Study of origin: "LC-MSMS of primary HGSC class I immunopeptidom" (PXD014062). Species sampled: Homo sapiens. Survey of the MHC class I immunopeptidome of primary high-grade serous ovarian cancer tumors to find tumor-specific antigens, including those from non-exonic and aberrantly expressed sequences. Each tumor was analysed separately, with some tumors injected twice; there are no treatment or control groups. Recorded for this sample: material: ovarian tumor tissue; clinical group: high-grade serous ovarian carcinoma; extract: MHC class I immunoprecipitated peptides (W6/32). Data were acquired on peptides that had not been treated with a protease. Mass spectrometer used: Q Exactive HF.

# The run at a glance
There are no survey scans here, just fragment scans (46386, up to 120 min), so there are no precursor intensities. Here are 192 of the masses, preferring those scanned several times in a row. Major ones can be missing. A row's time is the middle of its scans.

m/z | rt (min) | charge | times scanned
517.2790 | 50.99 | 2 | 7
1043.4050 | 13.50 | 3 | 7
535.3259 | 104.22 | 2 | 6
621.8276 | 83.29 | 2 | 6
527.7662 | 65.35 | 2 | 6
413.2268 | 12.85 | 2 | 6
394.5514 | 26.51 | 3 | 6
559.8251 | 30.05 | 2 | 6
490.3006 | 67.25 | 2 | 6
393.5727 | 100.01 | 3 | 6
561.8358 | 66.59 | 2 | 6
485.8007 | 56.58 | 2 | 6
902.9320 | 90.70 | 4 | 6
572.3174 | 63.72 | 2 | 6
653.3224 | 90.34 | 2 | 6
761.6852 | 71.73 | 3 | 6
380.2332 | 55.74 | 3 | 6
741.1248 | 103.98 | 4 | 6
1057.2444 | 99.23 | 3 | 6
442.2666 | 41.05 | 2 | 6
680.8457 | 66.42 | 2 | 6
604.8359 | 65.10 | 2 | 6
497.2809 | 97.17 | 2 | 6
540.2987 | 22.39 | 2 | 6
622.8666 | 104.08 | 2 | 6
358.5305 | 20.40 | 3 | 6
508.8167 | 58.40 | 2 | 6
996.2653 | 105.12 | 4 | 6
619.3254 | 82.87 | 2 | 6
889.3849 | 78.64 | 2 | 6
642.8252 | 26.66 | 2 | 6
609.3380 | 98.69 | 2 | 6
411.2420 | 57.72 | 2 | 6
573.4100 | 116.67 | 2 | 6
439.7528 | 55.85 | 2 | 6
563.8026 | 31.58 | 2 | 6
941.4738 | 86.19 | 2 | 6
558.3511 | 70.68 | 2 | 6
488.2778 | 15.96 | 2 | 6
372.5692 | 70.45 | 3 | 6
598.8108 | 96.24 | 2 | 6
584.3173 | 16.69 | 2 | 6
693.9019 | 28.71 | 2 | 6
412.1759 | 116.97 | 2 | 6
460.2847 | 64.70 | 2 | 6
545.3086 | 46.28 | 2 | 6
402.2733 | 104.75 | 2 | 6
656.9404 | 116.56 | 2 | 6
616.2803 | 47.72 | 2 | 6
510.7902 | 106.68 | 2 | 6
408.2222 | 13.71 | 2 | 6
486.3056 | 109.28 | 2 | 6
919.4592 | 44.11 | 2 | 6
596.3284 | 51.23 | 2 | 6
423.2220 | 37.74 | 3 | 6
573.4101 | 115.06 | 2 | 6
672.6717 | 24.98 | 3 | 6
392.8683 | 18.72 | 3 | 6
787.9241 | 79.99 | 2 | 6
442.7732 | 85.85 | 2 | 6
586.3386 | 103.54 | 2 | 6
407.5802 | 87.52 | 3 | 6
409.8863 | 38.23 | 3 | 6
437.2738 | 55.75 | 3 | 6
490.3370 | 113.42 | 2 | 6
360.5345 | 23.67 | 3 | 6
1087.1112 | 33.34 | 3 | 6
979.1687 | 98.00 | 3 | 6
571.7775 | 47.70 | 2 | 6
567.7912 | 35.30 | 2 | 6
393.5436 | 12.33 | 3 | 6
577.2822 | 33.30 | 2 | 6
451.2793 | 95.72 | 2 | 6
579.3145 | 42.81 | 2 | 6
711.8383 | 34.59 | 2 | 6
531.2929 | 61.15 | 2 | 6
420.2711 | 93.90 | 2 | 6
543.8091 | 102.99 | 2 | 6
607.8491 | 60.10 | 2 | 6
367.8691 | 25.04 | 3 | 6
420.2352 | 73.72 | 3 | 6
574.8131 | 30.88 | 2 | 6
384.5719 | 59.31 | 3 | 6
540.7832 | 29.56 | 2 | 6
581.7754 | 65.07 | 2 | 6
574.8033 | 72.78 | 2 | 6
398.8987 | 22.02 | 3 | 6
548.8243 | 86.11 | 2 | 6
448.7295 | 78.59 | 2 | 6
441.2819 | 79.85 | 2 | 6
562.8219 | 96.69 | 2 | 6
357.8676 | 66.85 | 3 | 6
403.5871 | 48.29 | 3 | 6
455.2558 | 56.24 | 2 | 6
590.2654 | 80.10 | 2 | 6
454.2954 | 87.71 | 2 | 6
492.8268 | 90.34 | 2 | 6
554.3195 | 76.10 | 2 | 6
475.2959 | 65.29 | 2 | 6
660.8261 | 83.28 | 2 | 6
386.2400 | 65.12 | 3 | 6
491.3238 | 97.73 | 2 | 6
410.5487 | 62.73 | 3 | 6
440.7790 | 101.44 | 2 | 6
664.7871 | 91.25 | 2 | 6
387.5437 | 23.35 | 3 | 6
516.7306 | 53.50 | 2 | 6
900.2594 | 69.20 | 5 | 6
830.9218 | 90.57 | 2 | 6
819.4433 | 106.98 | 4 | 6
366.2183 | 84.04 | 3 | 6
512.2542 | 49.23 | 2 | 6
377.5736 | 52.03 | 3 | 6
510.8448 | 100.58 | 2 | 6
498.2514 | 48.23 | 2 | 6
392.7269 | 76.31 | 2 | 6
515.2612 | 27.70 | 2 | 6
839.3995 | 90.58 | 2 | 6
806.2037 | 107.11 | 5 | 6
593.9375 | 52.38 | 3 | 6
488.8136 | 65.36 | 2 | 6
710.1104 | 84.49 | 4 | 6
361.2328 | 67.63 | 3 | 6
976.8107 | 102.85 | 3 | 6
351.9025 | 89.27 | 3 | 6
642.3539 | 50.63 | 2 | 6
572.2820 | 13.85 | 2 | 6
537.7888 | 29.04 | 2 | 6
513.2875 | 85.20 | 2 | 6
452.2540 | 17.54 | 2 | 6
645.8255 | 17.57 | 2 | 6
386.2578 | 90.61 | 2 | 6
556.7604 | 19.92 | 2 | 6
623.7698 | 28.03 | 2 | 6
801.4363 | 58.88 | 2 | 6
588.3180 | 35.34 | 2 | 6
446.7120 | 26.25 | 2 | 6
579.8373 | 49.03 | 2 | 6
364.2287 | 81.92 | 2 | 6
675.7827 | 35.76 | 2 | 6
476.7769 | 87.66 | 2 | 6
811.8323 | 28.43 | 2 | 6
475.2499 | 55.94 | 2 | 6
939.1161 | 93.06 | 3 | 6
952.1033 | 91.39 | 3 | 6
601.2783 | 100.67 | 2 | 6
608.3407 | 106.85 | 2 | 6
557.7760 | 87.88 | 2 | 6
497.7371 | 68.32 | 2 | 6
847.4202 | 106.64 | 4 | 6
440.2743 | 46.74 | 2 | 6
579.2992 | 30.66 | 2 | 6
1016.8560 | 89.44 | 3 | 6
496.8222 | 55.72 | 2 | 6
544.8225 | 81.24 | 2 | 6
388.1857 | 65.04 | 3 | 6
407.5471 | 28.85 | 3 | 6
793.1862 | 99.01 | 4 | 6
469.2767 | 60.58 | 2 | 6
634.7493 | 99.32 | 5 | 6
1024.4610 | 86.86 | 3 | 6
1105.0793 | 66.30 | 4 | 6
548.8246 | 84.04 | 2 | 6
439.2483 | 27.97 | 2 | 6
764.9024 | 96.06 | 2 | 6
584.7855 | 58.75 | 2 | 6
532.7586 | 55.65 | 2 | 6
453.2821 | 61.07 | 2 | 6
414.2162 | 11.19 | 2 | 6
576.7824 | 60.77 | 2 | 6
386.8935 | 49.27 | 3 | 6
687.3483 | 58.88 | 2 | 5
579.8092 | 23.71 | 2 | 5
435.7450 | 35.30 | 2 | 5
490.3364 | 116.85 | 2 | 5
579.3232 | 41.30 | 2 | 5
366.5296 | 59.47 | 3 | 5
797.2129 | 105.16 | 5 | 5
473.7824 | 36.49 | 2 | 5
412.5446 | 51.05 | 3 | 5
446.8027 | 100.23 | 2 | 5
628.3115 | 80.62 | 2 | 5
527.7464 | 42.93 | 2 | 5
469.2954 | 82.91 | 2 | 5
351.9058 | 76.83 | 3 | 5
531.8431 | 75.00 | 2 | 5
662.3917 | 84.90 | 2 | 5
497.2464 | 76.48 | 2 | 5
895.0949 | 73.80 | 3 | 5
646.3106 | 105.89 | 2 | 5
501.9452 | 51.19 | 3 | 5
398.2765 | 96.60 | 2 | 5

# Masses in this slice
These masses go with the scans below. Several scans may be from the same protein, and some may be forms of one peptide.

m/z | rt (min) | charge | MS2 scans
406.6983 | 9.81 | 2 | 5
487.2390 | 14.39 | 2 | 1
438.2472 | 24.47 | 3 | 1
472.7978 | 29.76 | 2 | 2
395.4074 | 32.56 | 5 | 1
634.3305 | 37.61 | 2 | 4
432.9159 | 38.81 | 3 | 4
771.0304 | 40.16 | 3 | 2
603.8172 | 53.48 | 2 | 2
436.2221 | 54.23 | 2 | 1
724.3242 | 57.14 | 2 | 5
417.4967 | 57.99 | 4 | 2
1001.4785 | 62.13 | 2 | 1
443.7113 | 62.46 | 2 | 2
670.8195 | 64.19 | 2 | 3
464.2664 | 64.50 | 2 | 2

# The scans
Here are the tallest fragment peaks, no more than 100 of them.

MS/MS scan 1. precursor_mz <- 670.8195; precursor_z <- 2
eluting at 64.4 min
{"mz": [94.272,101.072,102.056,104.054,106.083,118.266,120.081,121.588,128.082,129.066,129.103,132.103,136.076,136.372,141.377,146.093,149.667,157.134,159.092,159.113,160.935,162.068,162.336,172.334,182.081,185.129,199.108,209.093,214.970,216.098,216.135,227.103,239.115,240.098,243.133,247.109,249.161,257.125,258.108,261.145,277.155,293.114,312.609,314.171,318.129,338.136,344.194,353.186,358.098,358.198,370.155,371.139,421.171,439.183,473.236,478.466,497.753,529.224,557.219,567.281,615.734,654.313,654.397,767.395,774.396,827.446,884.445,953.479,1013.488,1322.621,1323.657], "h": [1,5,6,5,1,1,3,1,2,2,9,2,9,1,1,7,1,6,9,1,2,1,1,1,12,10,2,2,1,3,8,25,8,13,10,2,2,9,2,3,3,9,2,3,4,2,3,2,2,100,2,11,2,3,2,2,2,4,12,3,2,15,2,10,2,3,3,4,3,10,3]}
Putative peptide: QQMWISKQEY (near certain)
From: Actin, cytoplasmic 1 (ACTB, P60709) (or a close relative)
Peak assignments: {"101.072": "a1", "102.056": "Imm-E", "104.054": "Imm-M", "136.076": "Imm-Y", "159.092": "Imm-W", "182.081": "y1", "239.115": "b2-H2O", "240.098": "b2-NH3", "257.125": "b2", "293.114": "y2-H2O", "344.194": "SKQ internal", "370.155": "b3-H2O", "371.139": "b3-NH3", "421.171": "y3-H2O", "439.183": "y3", "473.236": "SKQE internal", "557.219": "b4-NH3", "567.281": "y4", "654.313": "y5", "767.395": "y6", "884.445": "b7-H2O", "953.479": "y7", "1013.488": "b8-NH3"}

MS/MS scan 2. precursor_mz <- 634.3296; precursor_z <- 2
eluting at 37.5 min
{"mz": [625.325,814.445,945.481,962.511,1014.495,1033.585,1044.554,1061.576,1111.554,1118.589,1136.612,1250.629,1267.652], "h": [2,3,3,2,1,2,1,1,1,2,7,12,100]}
Putative peptide: RPRHQGVMVGM (very likely)
From: Actin, cytoplasmic 1 (ACTB, P60709) (or a close relative)
Peak assignments: {"625.325": "p-H2O++", "814.445": "b7-NH3", "945.481": "b8-NH3", "962.511": "b8", "1014.495": "y9", "1033.585": "a9", "1044.554": "b9-NH3", "1061.576": "b9", "1111.554": "y10", "1118.589": "b10", "1267.652": "p"}

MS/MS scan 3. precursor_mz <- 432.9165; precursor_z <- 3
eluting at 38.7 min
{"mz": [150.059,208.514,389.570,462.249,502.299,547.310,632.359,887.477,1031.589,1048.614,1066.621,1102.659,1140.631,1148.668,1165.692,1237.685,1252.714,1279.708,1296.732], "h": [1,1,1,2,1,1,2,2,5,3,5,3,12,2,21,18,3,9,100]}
Putative peptide: RPRPGTGLGRVM (very likely)
From: Transmembrane emp24 domain-containing protein 9 (TMED9, Q9BVK6)
Peak assignments: {"150.059": "y1", "462.249": "y4", "547.310": "b5-NH3", "632.359": "y6", "887.477": "y9", "1031.589": "b10-NH3", "1048.614": "b10", "1140.631": "y11", "1296.732": "p"}

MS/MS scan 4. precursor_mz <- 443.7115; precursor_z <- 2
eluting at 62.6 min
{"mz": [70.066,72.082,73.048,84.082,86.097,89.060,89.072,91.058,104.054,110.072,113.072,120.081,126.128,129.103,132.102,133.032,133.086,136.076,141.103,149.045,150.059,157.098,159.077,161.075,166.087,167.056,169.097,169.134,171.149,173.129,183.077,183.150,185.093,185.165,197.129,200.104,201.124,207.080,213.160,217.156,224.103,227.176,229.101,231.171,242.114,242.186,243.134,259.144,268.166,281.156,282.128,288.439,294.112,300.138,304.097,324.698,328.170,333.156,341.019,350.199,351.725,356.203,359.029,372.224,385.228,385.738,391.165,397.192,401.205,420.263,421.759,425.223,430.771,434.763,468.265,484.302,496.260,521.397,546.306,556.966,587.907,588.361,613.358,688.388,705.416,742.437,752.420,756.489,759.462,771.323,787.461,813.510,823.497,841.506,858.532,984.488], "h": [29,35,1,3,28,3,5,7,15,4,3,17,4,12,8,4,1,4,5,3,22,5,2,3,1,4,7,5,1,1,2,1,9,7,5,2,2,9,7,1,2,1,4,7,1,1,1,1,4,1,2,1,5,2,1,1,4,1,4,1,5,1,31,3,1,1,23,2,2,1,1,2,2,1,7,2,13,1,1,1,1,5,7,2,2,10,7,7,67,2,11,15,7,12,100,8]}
Putative peptide: APMPVPSGM (near certain)
From: Sterol regulatory element-binding protein cleavage-activating protein (SCAP, Q12770)
Peak assignments: {"70.066": "Imm-P", "72.082": "Imm-V", "104.054": "Imm-M", "141.103": "a2", "150.059": "y1", "169.097": "b2", "207.080": "y2", "224.103": "PSG-H2O internal", "242.114": "PSG internal", "282.128": "b3-H2O", "294.112": "y3", "300.138": "b3", "328.170": "MPV internal", "391.165": "y4", "397.192": "b4", "425.223": "PMPV internal", "468.265": "a5", "496.260": "b5"}

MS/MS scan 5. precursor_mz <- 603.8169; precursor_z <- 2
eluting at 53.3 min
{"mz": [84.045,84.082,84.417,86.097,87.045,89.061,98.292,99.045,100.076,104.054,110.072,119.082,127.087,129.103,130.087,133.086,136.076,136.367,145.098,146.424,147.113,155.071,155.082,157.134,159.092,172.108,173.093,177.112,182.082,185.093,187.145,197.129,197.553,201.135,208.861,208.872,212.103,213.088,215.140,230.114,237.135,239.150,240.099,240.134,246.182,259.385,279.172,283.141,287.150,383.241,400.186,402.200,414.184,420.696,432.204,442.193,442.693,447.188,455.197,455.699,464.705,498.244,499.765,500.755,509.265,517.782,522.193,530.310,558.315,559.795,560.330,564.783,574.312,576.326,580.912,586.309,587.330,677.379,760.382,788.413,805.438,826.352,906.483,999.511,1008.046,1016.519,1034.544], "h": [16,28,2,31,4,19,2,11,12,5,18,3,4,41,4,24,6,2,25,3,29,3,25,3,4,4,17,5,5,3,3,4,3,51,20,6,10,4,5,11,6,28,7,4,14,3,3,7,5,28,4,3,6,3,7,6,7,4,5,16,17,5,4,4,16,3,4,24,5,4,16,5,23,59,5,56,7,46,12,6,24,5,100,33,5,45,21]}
Putative peptide: ATQTQFFHVK (near certain)
From: Gamma-interferon-inducible protein 16 (IFI16, Q16666) (or a close relative)
Peak assignments: {"84.045": "Imm-Q-NH3", "84.082": "Imm-K-NH3", "110.072": "Imm-H", "129.103": "y1-H2O", "130.087": "y1-NH3", "145.098": "a2", "147.113": "y1", "155.082": "b2-H2O", "173.093": "b2", "246.182": "y2", "283.141": "b3-H2O", "383.241": "y3", "402.200": "b4", "432.204": "FFH internal", "509.265": "y8-NH3++", "530.310": "y4", "677.379": "y5", "788.413": "y6-NH3", "805.438": "y6", "906.483": "y7", "1034.544": "y8"}

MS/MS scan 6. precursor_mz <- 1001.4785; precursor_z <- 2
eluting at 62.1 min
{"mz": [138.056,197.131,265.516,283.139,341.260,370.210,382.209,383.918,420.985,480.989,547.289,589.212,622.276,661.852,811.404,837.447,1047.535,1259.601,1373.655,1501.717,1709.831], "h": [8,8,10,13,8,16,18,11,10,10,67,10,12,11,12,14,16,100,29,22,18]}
Putative peptide: LQQMQNPDTLSAMSNPRA (very likely)
From: Ubiquilin-1 (UBQLN1, Q9UMX0) (or a close relative)
Peak assignments: {"370.210": "b3", "1047.535": "y10", "1259.601": "y12", "1373.655": "y13", "1501.717": "y14"}

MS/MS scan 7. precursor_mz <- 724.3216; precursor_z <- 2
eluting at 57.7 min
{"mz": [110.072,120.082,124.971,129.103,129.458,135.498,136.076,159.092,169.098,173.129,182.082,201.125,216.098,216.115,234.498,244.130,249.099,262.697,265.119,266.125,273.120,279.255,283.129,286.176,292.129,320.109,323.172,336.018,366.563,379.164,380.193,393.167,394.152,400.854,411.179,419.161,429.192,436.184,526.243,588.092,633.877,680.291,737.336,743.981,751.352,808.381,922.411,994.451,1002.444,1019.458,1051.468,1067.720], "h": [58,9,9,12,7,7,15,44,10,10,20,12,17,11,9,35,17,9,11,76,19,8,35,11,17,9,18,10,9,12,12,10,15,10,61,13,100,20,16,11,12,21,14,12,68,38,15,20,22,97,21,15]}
Putative peptide: HQYPPQGWGNTY (near certain)
From: Far upstream element-binding protein 2 (KHSRP, Q92945)
Peak assignments: {"110.072": "Imm-H", "136.076": "Imm-Y", "159.092": "Imm-W", "182.082": "y1", "216.098": "NT internal", "249.099": "b2-NH3", "265.119": "y2-H2O", "266.125": "b2", "273.120": "GNT internal", "283.129": "y2", "292.129": "QY internal", "323.172": "PPQ internal", "379.164": "y3-H2O", "380.193": "PPQG internal", "411.179": "b3-H2O", "429.192": "b3", "436.184": "y4-H2O", "526.243": "b4", "751.352": "b6", "808.381": "b7", "922.411": "y8", "994.451": "b8", "1002.444": "y9-NH3", "1019.458": "y9", "1051.468": "b9"}

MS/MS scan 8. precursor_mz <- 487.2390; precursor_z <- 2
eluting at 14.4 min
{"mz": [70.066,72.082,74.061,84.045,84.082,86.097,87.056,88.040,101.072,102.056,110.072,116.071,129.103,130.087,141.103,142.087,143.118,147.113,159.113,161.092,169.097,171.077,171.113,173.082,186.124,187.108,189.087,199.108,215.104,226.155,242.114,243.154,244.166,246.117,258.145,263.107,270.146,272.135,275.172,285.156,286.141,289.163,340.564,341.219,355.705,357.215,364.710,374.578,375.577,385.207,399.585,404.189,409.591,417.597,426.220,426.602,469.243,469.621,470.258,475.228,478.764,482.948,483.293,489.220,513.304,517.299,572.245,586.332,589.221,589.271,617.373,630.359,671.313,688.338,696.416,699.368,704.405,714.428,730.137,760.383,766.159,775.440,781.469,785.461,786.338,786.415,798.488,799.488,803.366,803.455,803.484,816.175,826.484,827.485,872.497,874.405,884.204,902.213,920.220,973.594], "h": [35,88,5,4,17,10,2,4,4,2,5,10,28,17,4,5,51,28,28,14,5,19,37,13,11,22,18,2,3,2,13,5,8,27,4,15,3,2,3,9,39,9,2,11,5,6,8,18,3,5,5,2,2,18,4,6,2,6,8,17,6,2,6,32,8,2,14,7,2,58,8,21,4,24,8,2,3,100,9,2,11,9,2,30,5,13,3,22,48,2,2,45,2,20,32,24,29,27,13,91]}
Putative peptide: VADVNADRN (near certain)
From: Gamma-interferon-inducible protein 16 (IFI16, Q16666)
Peak assignments: {"72.082": "Imm-V", "87.056": "Imm-N", "88.040": "Imm-D", "143.118": "a2", "171.113": "b2", "258.145": "a3", "272.135": "y2-NH3", "285.156": "VNA internal", "286.141": "b3", "289.163": "y2", "357.215": "a4", "385.207": "b4", "404.189": "y3", "475.228": "y4", "572.245": "y5-NH3", "589.271": "y5", "671.313": "y6-NH3", "688.338": "y6", "786.338": "y7-NH3", "803.366": "y7", "874.405": "y8"}

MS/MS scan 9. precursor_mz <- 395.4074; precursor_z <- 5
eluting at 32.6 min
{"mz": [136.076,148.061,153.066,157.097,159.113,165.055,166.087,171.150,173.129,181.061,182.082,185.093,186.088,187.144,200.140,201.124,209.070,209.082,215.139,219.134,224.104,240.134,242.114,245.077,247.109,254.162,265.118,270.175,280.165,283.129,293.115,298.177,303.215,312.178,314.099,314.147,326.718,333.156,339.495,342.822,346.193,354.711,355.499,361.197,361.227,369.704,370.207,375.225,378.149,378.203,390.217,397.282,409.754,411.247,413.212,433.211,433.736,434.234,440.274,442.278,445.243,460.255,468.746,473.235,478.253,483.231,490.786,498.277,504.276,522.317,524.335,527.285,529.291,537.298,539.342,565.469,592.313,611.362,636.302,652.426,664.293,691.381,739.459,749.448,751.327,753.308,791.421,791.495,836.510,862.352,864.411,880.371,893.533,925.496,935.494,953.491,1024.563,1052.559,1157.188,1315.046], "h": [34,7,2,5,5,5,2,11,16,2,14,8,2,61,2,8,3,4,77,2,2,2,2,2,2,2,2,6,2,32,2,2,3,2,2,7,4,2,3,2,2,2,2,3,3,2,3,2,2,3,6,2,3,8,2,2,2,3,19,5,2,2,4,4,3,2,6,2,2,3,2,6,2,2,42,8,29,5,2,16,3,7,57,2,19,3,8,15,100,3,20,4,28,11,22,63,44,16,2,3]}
Putative peptide: ISKQEYDESGPSIVHRK (near certain)
From: Actin, cytoplasmic 1 (ACTB, P60709) (or a close relative)
Peak assignments: {"136.076": "Imm-Y", "173.129": "a2", "201.124": "b2", "224.104": "SGP-H2O internal", "242.114": "SGP internal", "270.175": "y4++", "280.165": "PSI-H2O internal", "298.177": "PSI internal", "303.215": "y2", "326.718": "y5++", "361.227": "y6-H2O++", "409.754": "y7-H2O++", "440.274": "y3", "473.235": "SKQE internal", "490.786": "y9++", "522.317": "y4-NH3", "539.342": "y4", "652.426": "y5", "739.459": "y6", "836.510": "y7", "864.411": "b7", "893.533": "y8"}

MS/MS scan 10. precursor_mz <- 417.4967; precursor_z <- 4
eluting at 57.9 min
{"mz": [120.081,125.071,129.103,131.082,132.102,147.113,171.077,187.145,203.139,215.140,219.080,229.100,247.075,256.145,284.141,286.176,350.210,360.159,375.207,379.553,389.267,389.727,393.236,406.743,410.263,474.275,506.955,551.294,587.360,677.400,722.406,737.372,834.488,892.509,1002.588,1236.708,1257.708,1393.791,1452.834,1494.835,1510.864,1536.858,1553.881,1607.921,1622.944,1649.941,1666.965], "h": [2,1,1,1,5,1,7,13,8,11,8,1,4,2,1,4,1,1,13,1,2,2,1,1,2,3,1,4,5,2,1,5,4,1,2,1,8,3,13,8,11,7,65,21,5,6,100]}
Against scan 3, the neutral mass is about 370.23 Da heavier. Moved by the same mass: that scan's y6 to 1002.588 (y9 here), y9 to 1257.708 (y12 here), y11 to 1510.864 (y14 here).
Putative peptide: RPRPGTGLGRVMRTL (very likely)
From: Transmembrane emp24 domain-containing protein 9 (TMED9, Q9BVK6)
Peak assignments: {"132.102": "y1", "215.140": "y2-H2O", "350.210": "b10+++", "393.236": "b3-NH3", "410.263": "b3", "722.406": "b7", "892.509": "b9", "1002.588": "y9", "1257.708": "y12", "1510.864": "y14", "1666.965": "p"}

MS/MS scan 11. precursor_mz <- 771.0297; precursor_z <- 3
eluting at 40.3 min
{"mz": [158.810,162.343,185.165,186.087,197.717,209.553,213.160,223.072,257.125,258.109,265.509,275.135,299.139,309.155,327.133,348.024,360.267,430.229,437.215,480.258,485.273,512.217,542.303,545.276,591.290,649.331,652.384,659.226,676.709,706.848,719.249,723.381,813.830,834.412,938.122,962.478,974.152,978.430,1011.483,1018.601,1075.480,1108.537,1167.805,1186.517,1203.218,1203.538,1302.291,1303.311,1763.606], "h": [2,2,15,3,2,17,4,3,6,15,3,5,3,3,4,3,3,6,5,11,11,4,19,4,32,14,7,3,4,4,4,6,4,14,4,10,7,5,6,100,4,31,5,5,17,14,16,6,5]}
Putative peptide: YYGQTPGPGGPQPPPTQQGQQQ (very likely)
From: Far upstream element-binding protein 2 (KHSRP, Q92945)
Peak assignments: {"257.125": "y2-H2O", "258.109": "y2-NH3", "275.135": "y2", "299.139": "a2", "309.155": "PGPG internal", "327.133": "b2", "437.215": "PGGPQ internal", "512.217": "b4", "649.331": "PPPTQQ internal", "978.430": "b10", "1011.483": "y9", "1075.480": "b11", "1108.537": "y10", "1186.517": "b12-NH3", "1203.538": "b12"}

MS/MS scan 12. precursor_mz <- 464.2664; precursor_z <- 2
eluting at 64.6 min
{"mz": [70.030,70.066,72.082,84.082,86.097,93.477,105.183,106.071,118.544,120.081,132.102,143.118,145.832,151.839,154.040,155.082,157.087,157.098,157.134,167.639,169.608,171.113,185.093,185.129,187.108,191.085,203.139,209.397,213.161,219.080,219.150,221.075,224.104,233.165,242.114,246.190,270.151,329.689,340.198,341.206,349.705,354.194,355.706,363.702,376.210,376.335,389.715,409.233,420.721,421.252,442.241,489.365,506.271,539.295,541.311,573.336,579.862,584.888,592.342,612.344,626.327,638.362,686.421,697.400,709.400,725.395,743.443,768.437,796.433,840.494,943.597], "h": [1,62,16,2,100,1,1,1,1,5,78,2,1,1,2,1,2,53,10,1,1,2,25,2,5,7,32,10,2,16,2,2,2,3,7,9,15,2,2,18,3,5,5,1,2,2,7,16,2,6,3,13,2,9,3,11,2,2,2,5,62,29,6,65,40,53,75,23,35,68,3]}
Putative peptide: SPGLRDVAL (near certain)
From: Mitogen-activated protein kinase kinase kinase 1 (MAP3K1, Q13233)
Peak assignments: {"70.066": "Imm-P", "72.082": "Imm-V", "86.097": "Imm-L/I", "132.102": "y1", "143.118": "GL-CO internal", "155.082": "PG internal", "157.098": "a2", "171.113": "GL internal", "185.093": "b2", "185.129": "y2-H2O", "203.139": "y2", "224.104": "b3-H2O", "242.114": "b3", "354.194": "b7-H2O++", "389.715": "b8-H2O++", "442.241": "GLRD internal", "539.295": "PGLRD internal", "573.336": "y5", "626.327": "b6", "638.362": "PGLRDV internal", "686.421": "y6", "697.400": "a7", "725.395": "b7", "743.443": "y7", "768.437": "a8", "796.433": "b8", "840.494": "y8"}

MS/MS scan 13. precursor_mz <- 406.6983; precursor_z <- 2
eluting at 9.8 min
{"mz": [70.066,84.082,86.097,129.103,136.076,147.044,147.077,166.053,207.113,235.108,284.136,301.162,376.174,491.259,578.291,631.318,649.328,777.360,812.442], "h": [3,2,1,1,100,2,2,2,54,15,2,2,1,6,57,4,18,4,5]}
Putative peptide: YASGRTTG (very likely)
From: Actin, cytoplasmic 1 (ACTB, P60709) (or a close relative)
Peak assignments: {"136.076": "Imm-Y", "207.113": "a2", "235.108": "b2", "301.162": "SGR internal", "491.259": "y5", "578.291": "y6", "631.318": "y7-H2O", "649.328": "y7"}

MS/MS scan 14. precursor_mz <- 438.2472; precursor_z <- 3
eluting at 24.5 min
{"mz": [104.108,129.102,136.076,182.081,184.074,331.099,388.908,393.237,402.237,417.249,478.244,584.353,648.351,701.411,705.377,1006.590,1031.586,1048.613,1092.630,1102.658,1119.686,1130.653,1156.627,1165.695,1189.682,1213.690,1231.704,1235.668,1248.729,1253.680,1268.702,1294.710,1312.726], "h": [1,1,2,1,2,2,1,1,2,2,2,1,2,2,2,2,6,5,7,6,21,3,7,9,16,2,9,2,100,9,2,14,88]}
Against scan 3, the neutral mass is about 15.99 Da heavier. The peaks in common include that scan's b10. Moved by the same mass: that scan's y4 to 478.244, y6 to 648.351, y11 to 1156.627.
Putative peptide: RPRPGTGLGRVM[Oxidation] (very likely)
From: Transmembrane emp24 domain-containing protein 9 (TMED9, Q9BVK6)
Peak assignments: {"393.237": "b3-NH3", "478.244": "y4", "584.353": "y6-CH4SO", "648.351": "y6", "705.377": "b7-NH3", "1031.586": "b10-NH3", "1048.613": "b10", "1092.630": "y11-CH4SO", "1130.653": "b11-NH3", "1156.627": "y11", "1312.726": "p"}

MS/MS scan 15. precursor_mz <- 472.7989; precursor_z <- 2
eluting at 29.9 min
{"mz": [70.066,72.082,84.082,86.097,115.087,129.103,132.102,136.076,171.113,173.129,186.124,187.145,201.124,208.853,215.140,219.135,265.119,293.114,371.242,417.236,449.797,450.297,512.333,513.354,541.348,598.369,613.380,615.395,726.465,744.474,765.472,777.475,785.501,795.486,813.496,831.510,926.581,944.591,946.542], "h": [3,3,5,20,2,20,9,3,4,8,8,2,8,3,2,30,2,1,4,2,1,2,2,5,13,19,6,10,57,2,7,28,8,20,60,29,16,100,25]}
Putative peptide: LTRAVGKSL (near certain)
From: Enoyl-CoA hydratase, mitochondrial (ECHS1, P30084)
Peak assignments: {"72.082": "Imm-V", "84.082": "Imm-K-NH3", "86.097": "Imm-L/I", "132.102": "y1", "171.113": "AV internal", "186.124": "GK internal", "187.145": "a2", "201.124": "y2-H2O", "215.140": "b2", "219.135": "y2", "371.242": "b3", "513.354": "a5", "541.348": "b5", "598.369": "b6", "726.465": "b7", "785.501": "a8", "795.486": "b8-H2O", "813.496": "b8", "831.510": "y8", "944.591": "p"}

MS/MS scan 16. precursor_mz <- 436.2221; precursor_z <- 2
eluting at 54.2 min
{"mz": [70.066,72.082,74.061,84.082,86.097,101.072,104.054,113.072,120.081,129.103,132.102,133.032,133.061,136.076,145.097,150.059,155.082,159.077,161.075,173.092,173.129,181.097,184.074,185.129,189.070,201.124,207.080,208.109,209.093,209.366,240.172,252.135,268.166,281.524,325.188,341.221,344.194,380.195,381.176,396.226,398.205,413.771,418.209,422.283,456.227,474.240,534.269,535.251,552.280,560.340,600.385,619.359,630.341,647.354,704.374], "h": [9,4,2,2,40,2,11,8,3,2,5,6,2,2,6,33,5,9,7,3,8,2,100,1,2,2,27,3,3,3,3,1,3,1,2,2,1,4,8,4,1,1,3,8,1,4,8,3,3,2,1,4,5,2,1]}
Putative peptide: QPATPGLGM (near certain)
From: Transmembrane emp24 domain-containing protein 9 (TMED9, Q9BVK6)
Peak assignments: {"70.066": "Imm-P", "74.061": "Imm-T", "86.097": "Imm-L/I", "101.072": "a1", "104.054": "Imm-M", "145.097": "AT-CO internal", "150.059": "y1", "155.082": "PG internal", "173.092": "AT internal", "189.070": "y2-H2O", "207.080": "y2", "208.109": "b2-H2O", "209.093": "b2-NH3", "268.166": "PGL internal", "325.188": "PGLG internal", "380.195": "b4-H2O", "381.176": "b4-NH3", "398.205": "b4", "474.240": "y5", "534.269": "b6-H2O", "535.251": "b6-NH3", "552.280": "b6", "647.354": "b7-H2O", "704.374": "b8-H2O"}

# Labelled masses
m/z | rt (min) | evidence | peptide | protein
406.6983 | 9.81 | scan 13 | YASGRTTG | ACTB (or a close relative)
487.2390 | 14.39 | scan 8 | VADVNADRN | IFI16
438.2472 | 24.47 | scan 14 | RPRPGTGLGRVM[Oxidation] | TMED9
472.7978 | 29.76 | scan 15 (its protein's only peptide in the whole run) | LTRAVGKSL | ECHS1 (rests on one peptide)
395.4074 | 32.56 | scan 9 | ISKQEYDESGPSIVHRK | ACTB (or a close relative)
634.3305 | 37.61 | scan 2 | RPRHQGVMVGM | ACTB (or a close relative)
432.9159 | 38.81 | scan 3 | RPRPGTGLGRVM | TMED9
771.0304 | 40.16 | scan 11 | YYGQTPGPGGPQPPPTQQGQQQ | KHSRP
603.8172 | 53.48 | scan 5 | ATQTQFFHVK | IFI16 (or a close relative)
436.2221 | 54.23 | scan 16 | QPATPGLGM | TMED9
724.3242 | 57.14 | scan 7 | HQYPPQGWGNTY | KHSRP
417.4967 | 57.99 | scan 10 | RPRPGTGLGRVMRTL | TMED9
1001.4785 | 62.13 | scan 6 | LQQMQNPDTLSAMSNPRA | UBQLN1 (or a close relative)
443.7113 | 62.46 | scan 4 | APMPVPSGM | SCAP
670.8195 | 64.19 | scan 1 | QQMWISKQEY | ACTB (or a close relative)
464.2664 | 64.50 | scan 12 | SPGLRDVAL | MAP3K1

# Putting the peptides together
- Scans 1, 2, 9 and 13: 4 peptides of Actin, cytoplasmic 1 (ACTB, P60709). These scans cover residues 37-47, 143-150 and 353-373 of its 375 residues. Each could also come from a close relative.
- Scans 3, 10, 14 and 16: 3 peptides of Transmembrane emp24 domain-containing protein 9 (TMED9, Q9BVK6). These scans cover residues 11-25 and 77-85 of its 235 residues.
- Scans 5 and 8: 2 peptides of Gamma-interferon-inducible protein 16 (IFI16, Q16666). These scans cover residues 234-243 and 650-658 of its 785 residues. 1 of the peptides could also come from a close relative.
- Scans 7 and 11: 2 peptides of Far upstream element-binding protein 2 (KHSRP, Q92945). These scans cover residues 540-551 and 688-709 of its 711 residues.